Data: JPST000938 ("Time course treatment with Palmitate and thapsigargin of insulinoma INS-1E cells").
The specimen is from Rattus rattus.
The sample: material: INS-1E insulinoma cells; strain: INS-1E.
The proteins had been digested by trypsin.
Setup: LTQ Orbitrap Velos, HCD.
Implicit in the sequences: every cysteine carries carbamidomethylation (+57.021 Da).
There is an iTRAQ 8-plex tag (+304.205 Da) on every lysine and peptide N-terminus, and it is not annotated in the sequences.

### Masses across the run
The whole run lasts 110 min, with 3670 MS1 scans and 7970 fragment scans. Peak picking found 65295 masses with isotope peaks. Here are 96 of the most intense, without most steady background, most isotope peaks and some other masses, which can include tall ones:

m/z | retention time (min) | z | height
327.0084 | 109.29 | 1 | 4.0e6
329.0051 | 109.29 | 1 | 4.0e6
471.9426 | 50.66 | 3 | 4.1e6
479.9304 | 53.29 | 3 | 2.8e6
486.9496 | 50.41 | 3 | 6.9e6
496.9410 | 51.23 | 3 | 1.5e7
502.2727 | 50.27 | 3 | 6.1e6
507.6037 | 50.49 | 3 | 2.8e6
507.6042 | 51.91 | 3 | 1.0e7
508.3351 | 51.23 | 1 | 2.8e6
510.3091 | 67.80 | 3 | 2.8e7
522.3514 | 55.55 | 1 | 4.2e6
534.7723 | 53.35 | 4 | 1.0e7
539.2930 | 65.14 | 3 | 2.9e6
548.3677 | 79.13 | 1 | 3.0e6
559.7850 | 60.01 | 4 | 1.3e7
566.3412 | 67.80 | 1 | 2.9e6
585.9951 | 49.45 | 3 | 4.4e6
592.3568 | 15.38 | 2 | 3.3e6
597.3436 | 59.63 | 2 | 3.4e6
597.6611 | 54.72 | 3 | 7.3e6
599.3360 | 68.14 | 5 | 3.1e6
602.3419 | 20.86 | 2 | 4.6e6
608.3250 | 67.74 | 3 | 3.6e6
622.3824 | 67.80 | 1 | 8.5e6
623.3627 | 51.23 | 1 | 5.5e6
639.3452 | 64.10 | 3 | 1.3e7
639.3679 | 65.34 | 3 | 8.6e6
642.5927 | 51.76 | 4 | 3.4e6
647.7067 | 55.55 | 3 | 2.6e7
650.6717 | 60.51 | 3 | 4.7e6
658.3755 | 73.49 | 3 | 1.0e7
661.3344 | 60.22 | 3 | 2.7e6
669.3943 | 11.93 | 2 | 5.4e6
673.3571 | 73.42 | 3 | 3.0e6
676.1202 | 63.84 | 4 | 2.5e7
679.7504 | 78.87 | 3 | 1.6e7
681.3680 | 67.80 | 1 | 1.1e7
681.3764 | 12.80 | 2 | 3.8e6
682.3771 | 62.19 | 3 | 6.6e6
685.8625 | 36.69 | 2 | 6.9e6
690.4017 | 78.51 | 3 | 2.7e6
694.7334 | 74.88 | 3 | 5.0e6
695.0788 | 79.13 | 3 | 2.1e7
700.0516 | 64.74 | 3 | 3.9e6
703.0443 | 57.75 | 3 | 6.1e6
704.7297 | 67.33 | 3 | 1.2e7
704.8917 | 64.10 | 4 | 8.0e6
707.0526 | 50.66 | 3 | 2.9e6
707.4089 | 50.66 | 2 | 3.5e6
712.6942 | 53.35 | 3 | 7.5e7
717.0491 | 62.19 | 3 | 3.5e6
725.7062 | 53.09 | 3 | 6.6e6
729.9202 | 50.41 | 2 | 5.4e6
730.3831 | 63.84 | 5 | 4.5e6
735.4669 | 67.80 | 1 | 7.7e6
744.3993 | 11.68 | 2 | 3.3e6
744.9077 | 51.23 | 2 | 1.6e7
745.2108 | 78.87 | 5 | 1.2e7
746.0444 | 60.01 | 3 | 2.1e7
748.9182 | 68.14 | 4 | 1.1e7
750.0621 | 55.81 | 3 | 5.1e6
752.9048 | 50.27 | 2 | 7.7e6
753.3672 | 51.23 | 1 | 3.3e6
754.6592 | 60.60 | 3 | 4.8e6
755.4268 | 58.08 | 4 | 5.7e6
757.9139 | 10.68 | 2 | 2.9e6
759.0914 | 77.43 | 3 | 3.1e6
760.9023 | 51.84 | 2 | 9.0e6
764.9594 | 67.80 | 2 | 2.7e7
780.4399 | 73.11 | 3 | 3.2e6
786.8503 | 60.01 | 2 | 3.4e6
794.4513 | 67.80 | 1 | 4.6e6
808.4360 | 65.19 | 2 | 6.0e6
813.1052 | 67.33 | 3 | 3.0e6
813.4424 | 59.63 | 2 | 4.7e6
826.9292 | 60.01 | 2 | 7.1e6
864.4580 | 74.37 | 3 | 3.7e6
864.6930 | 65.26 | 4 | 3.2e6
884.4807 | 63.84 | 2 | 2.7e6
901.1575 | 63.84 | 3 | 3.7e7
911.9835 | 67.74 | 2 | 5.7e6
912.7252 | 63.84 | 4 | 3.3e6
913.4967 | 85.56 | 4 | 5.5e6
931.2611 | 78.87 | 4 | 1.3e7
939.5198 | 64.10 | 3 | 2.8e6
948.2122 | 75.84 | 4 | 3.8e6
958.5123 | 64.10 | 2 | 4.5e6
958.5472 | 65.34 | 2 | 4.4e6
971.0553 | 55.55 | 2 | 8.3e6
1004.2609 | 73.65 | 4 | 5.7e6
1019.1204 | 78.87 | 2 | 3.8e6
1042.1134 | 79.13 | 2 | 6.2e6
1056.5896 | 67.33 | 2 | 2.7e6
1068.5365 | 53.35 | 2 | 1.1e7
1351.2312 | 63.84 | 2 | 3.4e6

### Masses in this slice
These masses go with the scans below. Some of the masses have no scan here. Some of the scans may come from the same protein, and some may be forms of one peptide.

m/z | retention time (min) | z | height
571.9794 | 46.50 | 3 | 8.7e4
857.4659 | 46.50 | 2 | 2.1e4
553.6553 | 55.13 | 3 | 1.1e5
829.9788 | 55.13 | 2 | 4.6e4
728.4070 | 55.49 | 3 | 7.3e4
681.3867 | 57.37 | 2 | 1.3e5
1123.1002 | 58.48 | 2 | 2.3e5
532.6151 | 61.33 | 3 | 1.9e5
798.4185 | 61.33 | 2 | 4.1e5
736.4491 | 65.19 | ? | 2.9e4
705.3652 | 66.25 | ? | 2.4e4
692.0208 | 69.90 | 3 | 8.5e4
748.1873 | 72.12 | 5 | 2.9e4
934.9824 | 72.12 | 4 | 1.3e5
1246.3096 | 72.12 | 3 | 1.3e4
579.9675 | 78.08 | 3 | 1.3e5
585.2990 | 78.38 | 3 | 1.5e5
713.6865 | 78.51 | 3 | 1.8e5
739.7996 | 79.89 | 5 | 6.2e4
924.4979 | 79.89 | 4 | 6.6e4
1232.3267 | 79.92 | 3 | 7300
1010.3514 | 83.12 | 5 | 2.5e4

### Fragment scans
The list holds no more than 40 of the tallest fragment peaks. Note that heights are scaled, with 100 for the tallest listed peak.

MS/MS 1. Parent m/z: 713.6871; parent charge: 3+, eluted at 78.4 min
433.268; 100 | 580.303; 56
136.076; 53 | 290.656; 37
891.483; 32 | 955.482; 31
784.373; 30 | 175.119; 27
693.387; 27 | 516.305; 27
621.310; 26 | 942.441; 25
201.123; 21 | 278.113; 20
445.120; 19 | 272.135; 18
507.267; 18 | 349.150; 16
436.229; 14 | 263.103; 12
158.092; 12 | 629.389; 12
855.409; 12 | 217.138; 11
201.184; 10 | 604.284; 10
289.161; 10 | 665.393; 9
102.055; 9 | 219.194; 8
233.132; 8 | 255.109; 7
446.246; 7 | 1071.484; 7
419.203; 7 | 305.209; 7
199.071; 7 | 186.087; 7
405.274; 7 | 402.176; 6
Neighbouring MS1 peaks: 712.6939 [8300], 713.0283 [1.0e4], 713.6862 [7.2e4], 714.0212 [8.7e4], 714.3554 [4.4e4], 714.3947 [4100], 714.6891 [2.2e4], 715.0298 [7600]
Peak labels:
- y(1) +R, 175.119
- y(2) +N, 289.161
- y(3) +F, 436.229
- y(4) +A, 507.267
- y(5) +N, 621.310
- y(6) +Y, 784.373
- y(7) +A, 855.409
- y(8) +S, 942.441
- y(9) +E, 1071.484
- b(1) +Q, 433.268
- b(2) +M[Oxidation], 580.303
- b(3) +L, 693.387
- b(5) +FD, 955.482
- y(1)-NH3, 158.092
- y(2)-NH3, 272.135
- y(3)-NH3, 419.203
- y(5)-NH3, 604.284
- b(2)-CH4SO, 516.305
- b(3)-CH4SO, 629.389
- b(5)-CH4SO, 891.483
- a(1), 405.274
- a(3), 665.393
- NA internal, 186.087
- FD internal, 263.103
- YN internal, 278.113
- AYN internal, 349.150
- imm E, 102.055
- imm Y, 136.076
- whole tag, 305.209
Peptide matches:
#1 QM[Oxidation]LFDLESAYNAFNR (prob. 99%)

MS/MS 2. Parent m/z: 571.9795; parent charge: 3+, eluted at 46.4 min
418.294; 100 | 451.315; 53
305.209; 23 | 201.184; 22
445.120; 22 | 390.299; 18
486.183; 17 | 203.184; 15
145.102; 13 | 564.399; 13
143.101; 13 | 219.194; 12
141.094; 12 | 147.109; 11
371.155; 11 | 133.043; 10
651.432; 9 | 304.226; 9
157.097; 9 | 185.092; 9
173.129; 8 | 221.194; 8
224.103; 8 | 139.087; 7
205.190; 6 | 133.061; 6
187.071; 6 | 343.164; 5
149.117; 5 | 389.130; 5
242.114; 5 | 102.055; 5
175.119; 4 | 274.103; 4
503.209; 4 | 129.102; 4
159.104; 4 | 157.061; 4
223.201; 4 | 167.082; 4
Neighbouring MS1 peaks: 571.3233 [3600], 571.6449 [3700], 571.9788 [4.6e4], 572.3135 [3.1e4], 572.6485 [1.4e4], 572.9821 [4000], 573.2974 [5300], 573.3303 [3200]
Peak labels:
- y(1) +K, 451.315
- y(2) +L, 564.399
- y(3) +S, 651.432
- b(1) +I, 418.294
- a(1), 390.299
- PSG-H2O internal, 224.103
- PSG internal, 242.114
- SGE internal, 274.103
- PSGE internal, 371.155
- SGED internal, 389.130
- PSGED internal, 486.183
- imm E, 102.055
- imm C(cam), 133.043
- whole tag, 305.209
Peptide matches:
#1 IPSGEDCSLK (prob. 90%)

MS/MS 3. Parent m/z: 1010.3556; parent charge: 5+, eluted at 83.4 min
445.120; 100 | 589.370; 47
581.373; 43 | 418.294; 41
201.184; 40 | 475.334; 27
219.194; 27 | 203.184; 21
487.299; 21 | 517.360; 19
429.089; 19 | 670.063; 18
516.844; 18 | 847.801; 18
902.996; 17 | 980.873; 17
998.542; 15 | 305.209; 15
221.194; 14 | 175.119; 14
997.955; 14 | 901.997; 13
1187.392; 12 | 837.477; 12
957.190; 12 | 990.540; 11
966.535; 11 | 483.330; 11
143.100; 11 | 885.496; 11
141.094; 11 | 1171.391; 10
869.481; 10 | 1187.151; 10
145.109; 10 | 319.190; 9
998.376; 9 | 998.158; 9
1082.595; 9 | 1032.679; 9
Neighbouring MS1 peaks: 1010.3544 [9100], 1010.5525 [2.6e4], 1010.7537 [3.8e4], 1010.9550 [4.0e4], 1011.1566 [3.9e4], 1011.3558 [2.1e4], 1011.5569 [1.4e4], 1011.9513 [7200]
Peak labels:
- y(1) +R, 175.119
- y(4) +AQL, 487.299
- y(6) +LK, 1032.679
- y(6) 2+, 516.844
- y(12) 2+, 869.481
- y(14) 2+ +LE, 990.540
- y(16) 2+ +AL, 1082.595
- b(1) +I, 418.294
- b(2) +V, 517.360
- b(3) 2+ +K, 475.334
- y(12)-CH4SO 2+, 837.477
- whole tag, 305.209
Peptide matches:
#1 IVKP[Oxidation]NGEKPDEFESGISQALLELEM[Oxidation]NSDLKAQLR (prob. 15%)
#2 IVKPNGEKP[Oxidation]DEFESGISQALLELEM[Oxidation]NSDLKAQLR (prob. 15%)

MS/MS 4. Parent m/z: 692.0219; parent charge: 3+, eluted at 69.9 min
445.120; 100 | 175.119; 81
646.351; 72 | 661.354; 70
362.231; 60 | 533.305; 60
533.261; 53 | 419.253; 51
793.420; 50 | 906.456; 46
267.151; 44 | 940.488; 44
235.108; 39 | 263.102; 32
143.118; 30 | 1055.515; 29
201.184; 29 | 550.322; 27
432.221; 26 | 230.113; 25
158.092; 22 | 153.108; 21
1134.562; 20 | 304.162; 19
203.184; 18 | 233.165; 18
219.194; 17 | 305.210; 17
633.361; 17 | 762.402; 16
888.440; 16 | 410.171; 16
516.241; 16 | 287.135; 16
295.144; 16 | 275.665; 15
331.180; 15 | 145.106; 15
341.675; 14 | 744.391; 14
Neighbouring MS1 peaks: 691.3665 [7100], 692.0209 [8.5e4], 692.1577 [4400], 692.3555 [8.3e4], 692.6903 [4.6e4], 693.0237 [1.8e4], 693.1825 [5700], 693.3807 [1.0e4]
Peak labels:
- y(1) +R, 175.119
- y(2) +E, 304.162
- y(3) +Q, 432.221
- y(4) +T, 533.261
- y(5) +I, 646.351
- y(6) +F, 793.420
- y(7) +F, 940.488
- y(8) +D, 1055.515
- b(1) +G, 362.231
- b(2) +G, 419.253
- b(3) +N, 533.305
- b(4) +Q, 661.354
- b(5) +T, 762.402
- b(7) +SG, 906.456
- b(9) +ID, 1134.562
- y(1)-NH3, 158.092
- y(2)-NH3, 287.135
- y(4)-NH3, 516.241
- b(5)-H2O, 744.391
- b(7)-H2O, 888.440
- a(4), 633.361
- QT internal, 230.113
- DF-CO internal, 235.108
- DF internal, 263.102
- FF-CO internal, 267.151
- FF internal, 295.144
- DFF internal, 410.171
- whole tag, 305.210
Peptide matches:
#1 GGNQTSGIDFFITQER (prob. 99%)

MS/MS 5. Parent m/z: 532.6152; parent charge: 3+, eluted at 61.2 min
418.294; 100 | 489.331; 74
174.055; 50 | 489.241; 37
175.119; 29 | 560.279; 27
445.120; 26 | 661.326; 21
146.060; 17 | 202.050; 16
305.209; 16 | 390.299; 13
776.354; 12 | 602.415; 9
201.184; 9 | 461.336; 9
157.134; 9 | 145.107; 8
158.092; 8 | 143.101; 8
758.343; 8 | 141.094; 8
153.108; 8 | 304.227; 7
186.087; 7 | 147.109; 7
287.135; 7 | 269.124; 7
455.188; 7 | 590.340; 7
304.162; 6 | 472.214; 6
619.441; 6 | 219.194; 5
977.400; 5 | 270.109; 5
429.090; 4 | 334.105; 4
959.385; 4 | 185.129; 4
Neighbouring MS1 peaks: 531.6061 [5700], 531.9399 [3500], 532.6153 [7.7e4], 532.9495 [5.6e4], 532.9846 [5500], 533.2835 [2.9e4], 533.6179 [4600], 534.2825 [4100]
Peak labels:
- y(1) +R, 175.119
- y(2) +E, 304.162
- y(4) +GQ, 489.241
- y(5) +A, 560.279
- y(6) +T, 661.326
- y(7) +D, 776.354
- b(1) +L, 418.294
- b(2) +A, 489.331
- b(3) +I, 602.415
- y(1)-NH3, 158.092
- y(2)-NH3, 287.135
- y(4)-NH3, 472.214
- y(7)-H2O, 758.343
- y(8)-NH3, 977.400
- a(1), 390.299
- a(2), 461.336
- AI-CO internal, 157.134
- AI internal, 185.129
- GQ internal, 186.087
- W[Dioxidation]D internal, 334.105
- whole tag, 305.209
Peptide matches:
#1 LAIW[Dioxidation]DTAGQER (prob. 90%)

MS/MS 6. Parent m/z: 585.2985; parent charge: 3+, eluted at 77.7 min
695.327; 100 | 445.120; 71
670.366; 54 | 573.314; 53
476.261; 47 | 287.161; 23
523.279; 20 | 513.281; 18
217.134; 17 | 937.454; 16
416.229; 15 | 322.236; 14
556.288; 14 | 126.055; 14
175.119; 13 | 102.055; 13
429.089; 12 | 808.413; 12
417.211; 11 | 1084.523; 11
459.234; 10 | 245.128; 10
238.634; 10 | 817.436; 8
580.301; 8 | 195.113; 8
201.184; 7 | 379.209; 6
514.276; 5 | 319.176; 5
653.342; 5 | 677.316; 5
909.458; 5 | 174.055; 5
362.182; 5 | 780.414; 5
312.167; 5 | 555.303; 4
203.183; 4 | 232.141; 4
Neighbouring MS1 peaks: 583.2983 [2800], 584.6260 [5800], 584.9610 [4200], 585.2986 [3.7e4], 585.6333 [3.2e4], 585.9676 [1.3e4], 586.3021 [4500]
Peak labels:
- y(1) +R, 175.119
- y(2) +G, 232.141
- y(3) +F, 379.209
- y(4) +P, 476.261
- y(4) 2+, 238.634
- y(5) +P, 573.314
- y(5) 2+, 287.161
- y(6) +P, 670.366
- y(7) +F, 817.436
- b(1) +W[Dioxidation], 523.279
- b(2) +G, 580.301
- b(3) +D, 695.327
- b(4) +I, 808.413
- b(5) +E, 937.454
- b(6) +F, 1084.523
- y(3)-NH3, 362.182
- y(4)-NH3, 459.234
- y(5)-NH3, 556.288
- y(6)-NH3, 653.342
- b(3)-H2O, 677.316
- a(4), 780.414
- a(5), 909.458
- PP internal, 195.113
- FP-CO internal, 217.134
- FP internal, 245.128
- imm E, 102.055
Peptide matches:
#1 W[Dioxidation]GDIEFPPPFGR (prob. 90%)

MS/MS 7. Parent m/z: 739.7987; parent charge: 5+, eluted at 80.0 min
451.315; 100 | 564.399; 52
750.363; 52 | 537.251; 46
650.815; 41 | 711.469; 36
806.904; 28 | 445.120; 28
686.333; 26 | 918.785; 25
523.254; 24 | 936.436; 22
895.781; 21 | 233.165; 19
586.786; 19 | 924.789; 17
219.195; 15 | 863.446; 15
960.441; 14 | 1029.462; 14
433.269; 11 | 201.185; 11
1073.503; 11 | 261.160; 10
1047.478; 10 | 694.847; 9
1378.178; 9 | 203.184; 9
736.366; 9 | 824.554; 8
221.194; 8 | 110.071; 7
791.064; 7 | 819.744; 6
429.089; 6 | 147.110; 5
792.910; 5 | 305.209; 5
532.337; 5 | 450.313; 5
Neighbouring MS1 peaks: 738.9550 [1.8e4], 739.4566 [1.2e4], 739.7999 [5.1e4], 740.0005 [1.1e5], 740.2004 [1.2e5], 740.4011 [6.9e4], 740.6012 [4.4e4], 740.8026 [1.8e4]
Peak labels:
- y(1) +K, 451.315
- y(2) +L, 564.399
- y(3) +F, 711.469
- y(4) +L, 824.554
- b(1) +Q, 433.269
- b(2) +V, 532.337
- b(5) +CED, 936.436
- b(6) +H, 1073.503
- b(6) 2+, 537.251
- b(7) 2+ +V, 586.786
- b(8) 2+ +Q, 650.815
- b(9) 2+ +A, 686.333
- b(10) 2+ +Q, 750.363
- b(11) 2+ +I, 806.904
- b(12) 2+ +L, 863.446
- b(18) 3+, 819.744
- b(20) 3+ +LD, 895.781
- b(21) 3+ +S, 924.789
- LF-CO internal, 233.165
- LF internal, 261.160
- imm H, 110.071
- whole tag, 305.209
Peptide matches:
#1 QVCEDHVQAQILPFREDSLDSVLFLK (prob. 99%)

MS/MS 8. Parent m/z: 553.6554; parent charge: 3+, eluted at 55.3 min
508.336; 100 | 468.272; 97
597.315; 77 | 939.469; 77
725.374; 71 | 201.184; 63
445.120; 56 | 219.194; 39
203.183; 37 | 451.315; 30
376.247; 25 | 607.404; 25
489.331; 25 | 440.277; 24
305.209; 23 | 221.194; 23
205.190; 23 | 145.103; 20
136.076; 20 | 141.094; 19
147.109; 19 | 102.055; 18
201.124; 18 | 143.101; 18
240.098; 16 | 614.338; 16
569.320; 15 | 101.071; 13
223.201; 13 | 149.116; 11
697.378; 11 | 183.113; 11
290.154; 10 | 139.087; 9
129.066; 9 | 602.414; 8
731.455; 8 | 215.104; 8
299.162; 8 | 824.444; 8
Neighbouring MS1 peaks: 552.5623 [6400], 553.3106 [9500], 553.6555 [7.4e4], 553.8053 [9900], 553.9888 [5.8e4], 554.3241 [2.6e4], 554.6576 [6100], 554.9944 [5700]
Peak labels:
- y(1) +K, 451.315
- y(2) +G, 508.336
- y(3) +V, 607.404
- b(1) +Y, 468.272
- b(2) +E, 597.315
- b(3) +Q, 725.374
- b(4) +V, 824.444
- b(5) +D, 939.469
- a(1), 440.277
- a(2), 569.320
- a(3), 697.378
- VD internal, 215.104
- imm Q, 101.071
- imm E, 102.055
- imm Y, 136.076
- whole tag, 305.209
Peptide matches:
#1 YEQVDLVGK (prob. 99%)

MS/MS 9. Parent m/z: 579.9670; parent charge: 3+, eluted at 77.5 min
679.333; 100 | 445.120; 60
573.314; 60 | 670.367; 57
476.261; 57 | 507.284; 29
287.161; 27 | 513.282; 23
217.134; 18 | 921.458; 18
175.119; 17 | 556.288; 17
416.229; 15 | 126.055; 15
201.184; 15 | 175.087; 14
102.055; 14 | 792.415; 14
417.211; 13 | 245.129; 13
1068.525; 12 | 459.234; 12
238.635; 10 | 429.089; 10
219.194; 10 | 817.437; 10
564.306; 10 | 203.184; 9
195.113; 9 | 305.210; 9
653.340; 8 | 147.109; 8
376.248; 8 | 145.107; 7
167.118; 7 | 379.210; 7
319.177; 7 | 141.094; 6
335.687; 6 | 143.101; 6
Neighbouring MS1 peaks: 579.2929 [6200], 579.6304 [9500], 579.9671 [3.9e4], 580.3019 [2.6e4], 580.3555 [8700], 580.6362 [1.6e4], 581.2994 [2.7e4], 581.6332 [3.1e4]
Relative to scan 6, this peptide measures about 15.99 Da lighter. Recurring here: that scan's y(1), y(3), y(4), y(4) 2+, y(5), y(5) 2+, y(6) and y(7). Shifted by that mass: that scan's b(1) to 507.284, b(2) to 564.306, b(3) to 679.333, b(4) to 792.415, b(5) to 921.458.
Peak labels:
- y(1) +R, 175.119
- y(3) +FG, 379.210
- y(4) +P, 476.261
- y(4) 2+, 238.635
- y(5) +P, 573.314
- y(5) 2+, 287.161
- y(6) +P, 670.367
- y(6) 2+, 335.687
- y(7) +F, 817.437
- b(1) +W[Oxidation], 507.284
- b(2) +G, 564.306
- b(3) +D, 679.333
- b(4) +I, 792.415
- b(5) +E, 921.458
- b(6) +F, 1068.525
- y(4)-NH3, 459.234
- y(5)-NH3, 556.288
- y(6)-NH3, 653.340
- PP-CO internal, 167.118
- PP internal, 195.113
- FP-CO internal, 217.134
- FP internal, 245.129
- imm E, 102.055
- whole tag, 305.210
Peptide matches:
#1 W[Oxidation]GDIEFPPPFGR (prob. 90%)

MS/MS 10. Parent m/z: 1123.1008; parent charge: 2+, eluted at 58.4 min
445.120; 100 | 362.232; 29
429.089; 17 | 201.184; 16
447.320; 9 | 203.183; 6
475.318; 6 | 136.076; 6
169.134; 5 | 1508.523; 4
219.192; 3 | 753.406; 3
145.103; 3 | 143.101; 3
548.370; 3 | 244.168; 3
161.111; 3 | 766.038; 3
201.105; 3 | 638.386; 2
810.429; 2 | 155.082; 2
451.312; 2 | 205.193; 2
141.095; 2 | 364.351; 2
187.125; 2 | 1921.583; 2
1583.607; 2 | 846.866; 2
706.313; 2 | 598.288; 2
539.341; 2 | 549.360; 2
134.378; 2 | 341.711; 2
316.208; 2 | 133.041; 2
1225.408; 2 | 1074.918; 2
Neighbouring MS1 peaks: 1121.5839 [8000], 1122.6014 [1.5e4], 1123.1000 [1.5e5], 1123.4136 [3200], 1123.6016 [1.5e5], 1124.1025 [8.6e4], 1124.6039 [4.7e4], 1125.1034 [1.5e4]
Peak labels: no ion series assigned
Peptide matches: no reliable match

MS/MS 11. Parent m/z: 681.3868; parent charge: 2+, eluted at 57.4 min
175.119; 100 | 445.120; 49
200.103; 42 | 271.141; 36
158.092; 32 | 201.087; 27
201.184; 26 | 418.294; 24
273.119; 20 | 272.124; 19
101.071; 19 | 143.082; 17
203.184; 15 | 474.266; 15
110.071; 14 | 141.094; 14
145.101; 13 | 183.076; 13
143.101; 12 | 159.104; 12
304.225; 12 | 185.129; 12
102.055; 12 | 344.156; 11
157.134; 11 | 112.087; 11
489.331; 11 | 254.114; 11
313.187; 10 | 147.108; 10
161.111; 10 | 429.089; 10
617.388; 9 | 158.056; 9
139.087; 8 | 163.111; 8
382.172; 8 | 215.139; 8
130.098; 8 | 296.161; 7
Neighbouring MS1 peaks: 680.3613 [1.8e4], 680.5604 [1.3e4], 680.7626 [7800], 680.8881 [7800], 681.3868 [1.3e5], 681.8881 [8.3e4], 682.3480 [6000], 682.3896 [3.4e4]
Peak labels:
- y(1) +R, 175.119
- y(4) +LAD, 474.266
- b(1) +I, 418.294
- b(2) +A, 489.331
- b(3) +Q, 617.388
- y(1)-NH3, 158.092
- y(2)-NH3, 273.119
- y(3)-NH3, 344.156
- AAE-H2O internal, 254.114
- AQA internal, 271.141
- AAE internal, 272.124
- imm Q, 101.071
- imm E, 102.055
- imm R-NH3, 112.087
Peptide matches:
#1 IAQAAELADR (prob. 99%)

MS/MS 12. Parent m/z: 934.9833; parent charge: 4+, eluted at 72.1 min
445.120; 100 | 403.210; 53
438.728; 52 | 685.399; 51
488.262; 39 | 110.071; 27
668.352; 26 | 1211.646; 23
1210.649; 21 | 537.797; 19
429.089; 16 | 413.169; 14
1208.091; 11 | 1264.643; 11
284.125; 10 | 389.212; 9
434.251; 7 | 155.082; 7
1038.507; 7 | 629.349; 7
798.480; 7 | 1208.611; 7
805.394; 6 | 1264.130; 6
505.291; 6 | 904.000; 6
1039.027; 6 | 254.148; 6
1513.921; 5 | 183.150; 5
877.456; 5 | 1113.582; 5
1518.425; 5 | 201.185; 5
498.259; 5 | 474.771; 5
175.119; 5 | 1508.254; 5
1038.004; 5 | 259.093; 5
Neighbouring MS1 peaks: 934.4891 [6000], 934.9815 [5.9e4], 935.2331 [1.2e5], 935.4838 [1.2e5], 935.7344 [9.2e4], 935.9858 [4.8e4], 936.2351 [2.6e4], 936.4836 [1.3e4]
Peak labels:
- y(1) +R, 175.119
- y(7), 685.399
- y(8) +L, 798.480
- y(11) +GEE, 1113.582
- y(12) +P, 1210.649
- b(1) +E, 434.251
- b(2) +A, 505.291
- b(3) +Y, 668.352
- b(4) 2+ +H, 403.210
- b(5) 2+ +A, 438.728
- b(6) 2+ +V, 488.262
- b(7) 2+ +V, 537.797
- b(16) 2+, 1038.004
- b(20) 2+, 1264.130
- PG internal, 155.082
- PGV internal, 254.148
- EE internal, 259.093
- PGE internal, 284.125
- PGEE internal, 413.169
- imm H, 110.071
- b(16) 2+ 13C, 1038.507
- y(12) 13C, 1211.646
- b(20) 2+ 13C, 1264.643
Peptide matches:
#1 EAYHAVVLSYGAEDHQPLEIPGEELPGVVSAR (prob. 90%)

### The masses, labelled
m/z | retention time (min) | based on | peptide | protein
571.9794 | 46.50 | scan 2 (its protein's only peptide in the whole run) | IPSGEDCSLK | Sugt1 (rests on one peptide)
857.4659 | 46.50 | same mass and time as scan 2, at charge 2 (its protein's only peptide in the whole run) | IPSGEDCSLK | Sugt1 (rests on one peptide)
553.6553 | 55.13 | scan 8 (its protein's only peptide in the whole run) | YEQVDLVGK | Ddx50 (rests on one peptide)
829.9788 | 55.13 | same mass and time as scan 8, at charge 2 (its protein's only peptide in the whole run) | YEQVDLVGK | Ddx50 (rests on one peptide)
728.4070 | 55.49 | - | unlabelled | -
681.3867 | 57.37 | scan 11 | IAQAAELADR | Macf1
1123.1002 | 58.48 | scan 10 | unlabelled | -
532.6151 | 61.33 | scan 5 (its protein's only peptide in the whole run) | LAIW[Dioxidation]DTAGQER | Rab21 (or a close relative) (rests on one peptide)
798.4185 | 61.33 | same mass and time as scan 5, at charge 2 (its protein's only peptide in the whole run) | LAIW[Dioxidation]DTAGQER | Rab21 (or a close relative) (rests on one peptide)
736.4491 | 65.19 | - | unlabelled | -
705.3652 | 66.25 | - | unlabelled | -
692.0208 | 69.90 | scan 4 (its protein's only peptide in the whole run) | GGNQTSGIDFFITQER | Smg9 (rests on one peptide)
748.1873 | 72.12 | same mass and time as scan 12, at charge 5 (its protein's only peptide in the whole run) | EAYHAVVLSYGAEDHQPLEIPGEELPGVVSAR | Fdxr (rests on one peptide)
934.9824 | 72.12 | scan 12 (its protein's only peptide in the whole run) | EAYHAVVLSYGAEDHQPLEIPGEELPGVVSAR | Fdxr (rests on one peptide)
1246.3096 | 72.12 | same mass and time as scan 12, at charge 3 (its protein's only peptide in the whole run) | EAYHAVVLSYGAEDHQPLEIPGEELPGVVSAR | Fdxr (rests on one peptide)
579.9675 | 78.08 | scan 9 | W[Oxidation]GDIEFPPPFGR | Acly
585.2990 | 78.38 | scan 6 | W[Dioxidation]GDIEFPPPFGR | Acly
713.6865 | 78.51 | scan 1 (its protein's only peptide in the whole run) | QM[Oxidation]LFDLESAYNAFNR | Vps28 (rests on one peptide)
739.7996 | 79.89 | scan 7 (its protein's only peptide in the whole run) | QVCEDHVQAQILPFREDSLDSVLFLK | Cul4a (rests on one peptide)
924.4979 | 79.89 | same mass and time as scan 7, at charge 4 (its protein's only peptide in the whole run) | QVCEDHVQAQILPFREDSLDSVLFLK | Cul4a (rests on one peptide)
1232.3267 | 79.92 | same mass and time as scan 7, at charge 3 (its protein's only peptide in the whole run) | QVCEDHVQAQILPFREDSLDSVLFLK | Cul4a (rests on one peptide)
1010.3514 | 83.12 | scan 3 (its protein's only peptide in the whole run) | IVKP[Oxidation]NGEKPDEFESGISQALLELEM[Oxidation]NSDLKAQLR (only a guess) | Rps7, if the peptide is right (rests on one peptide)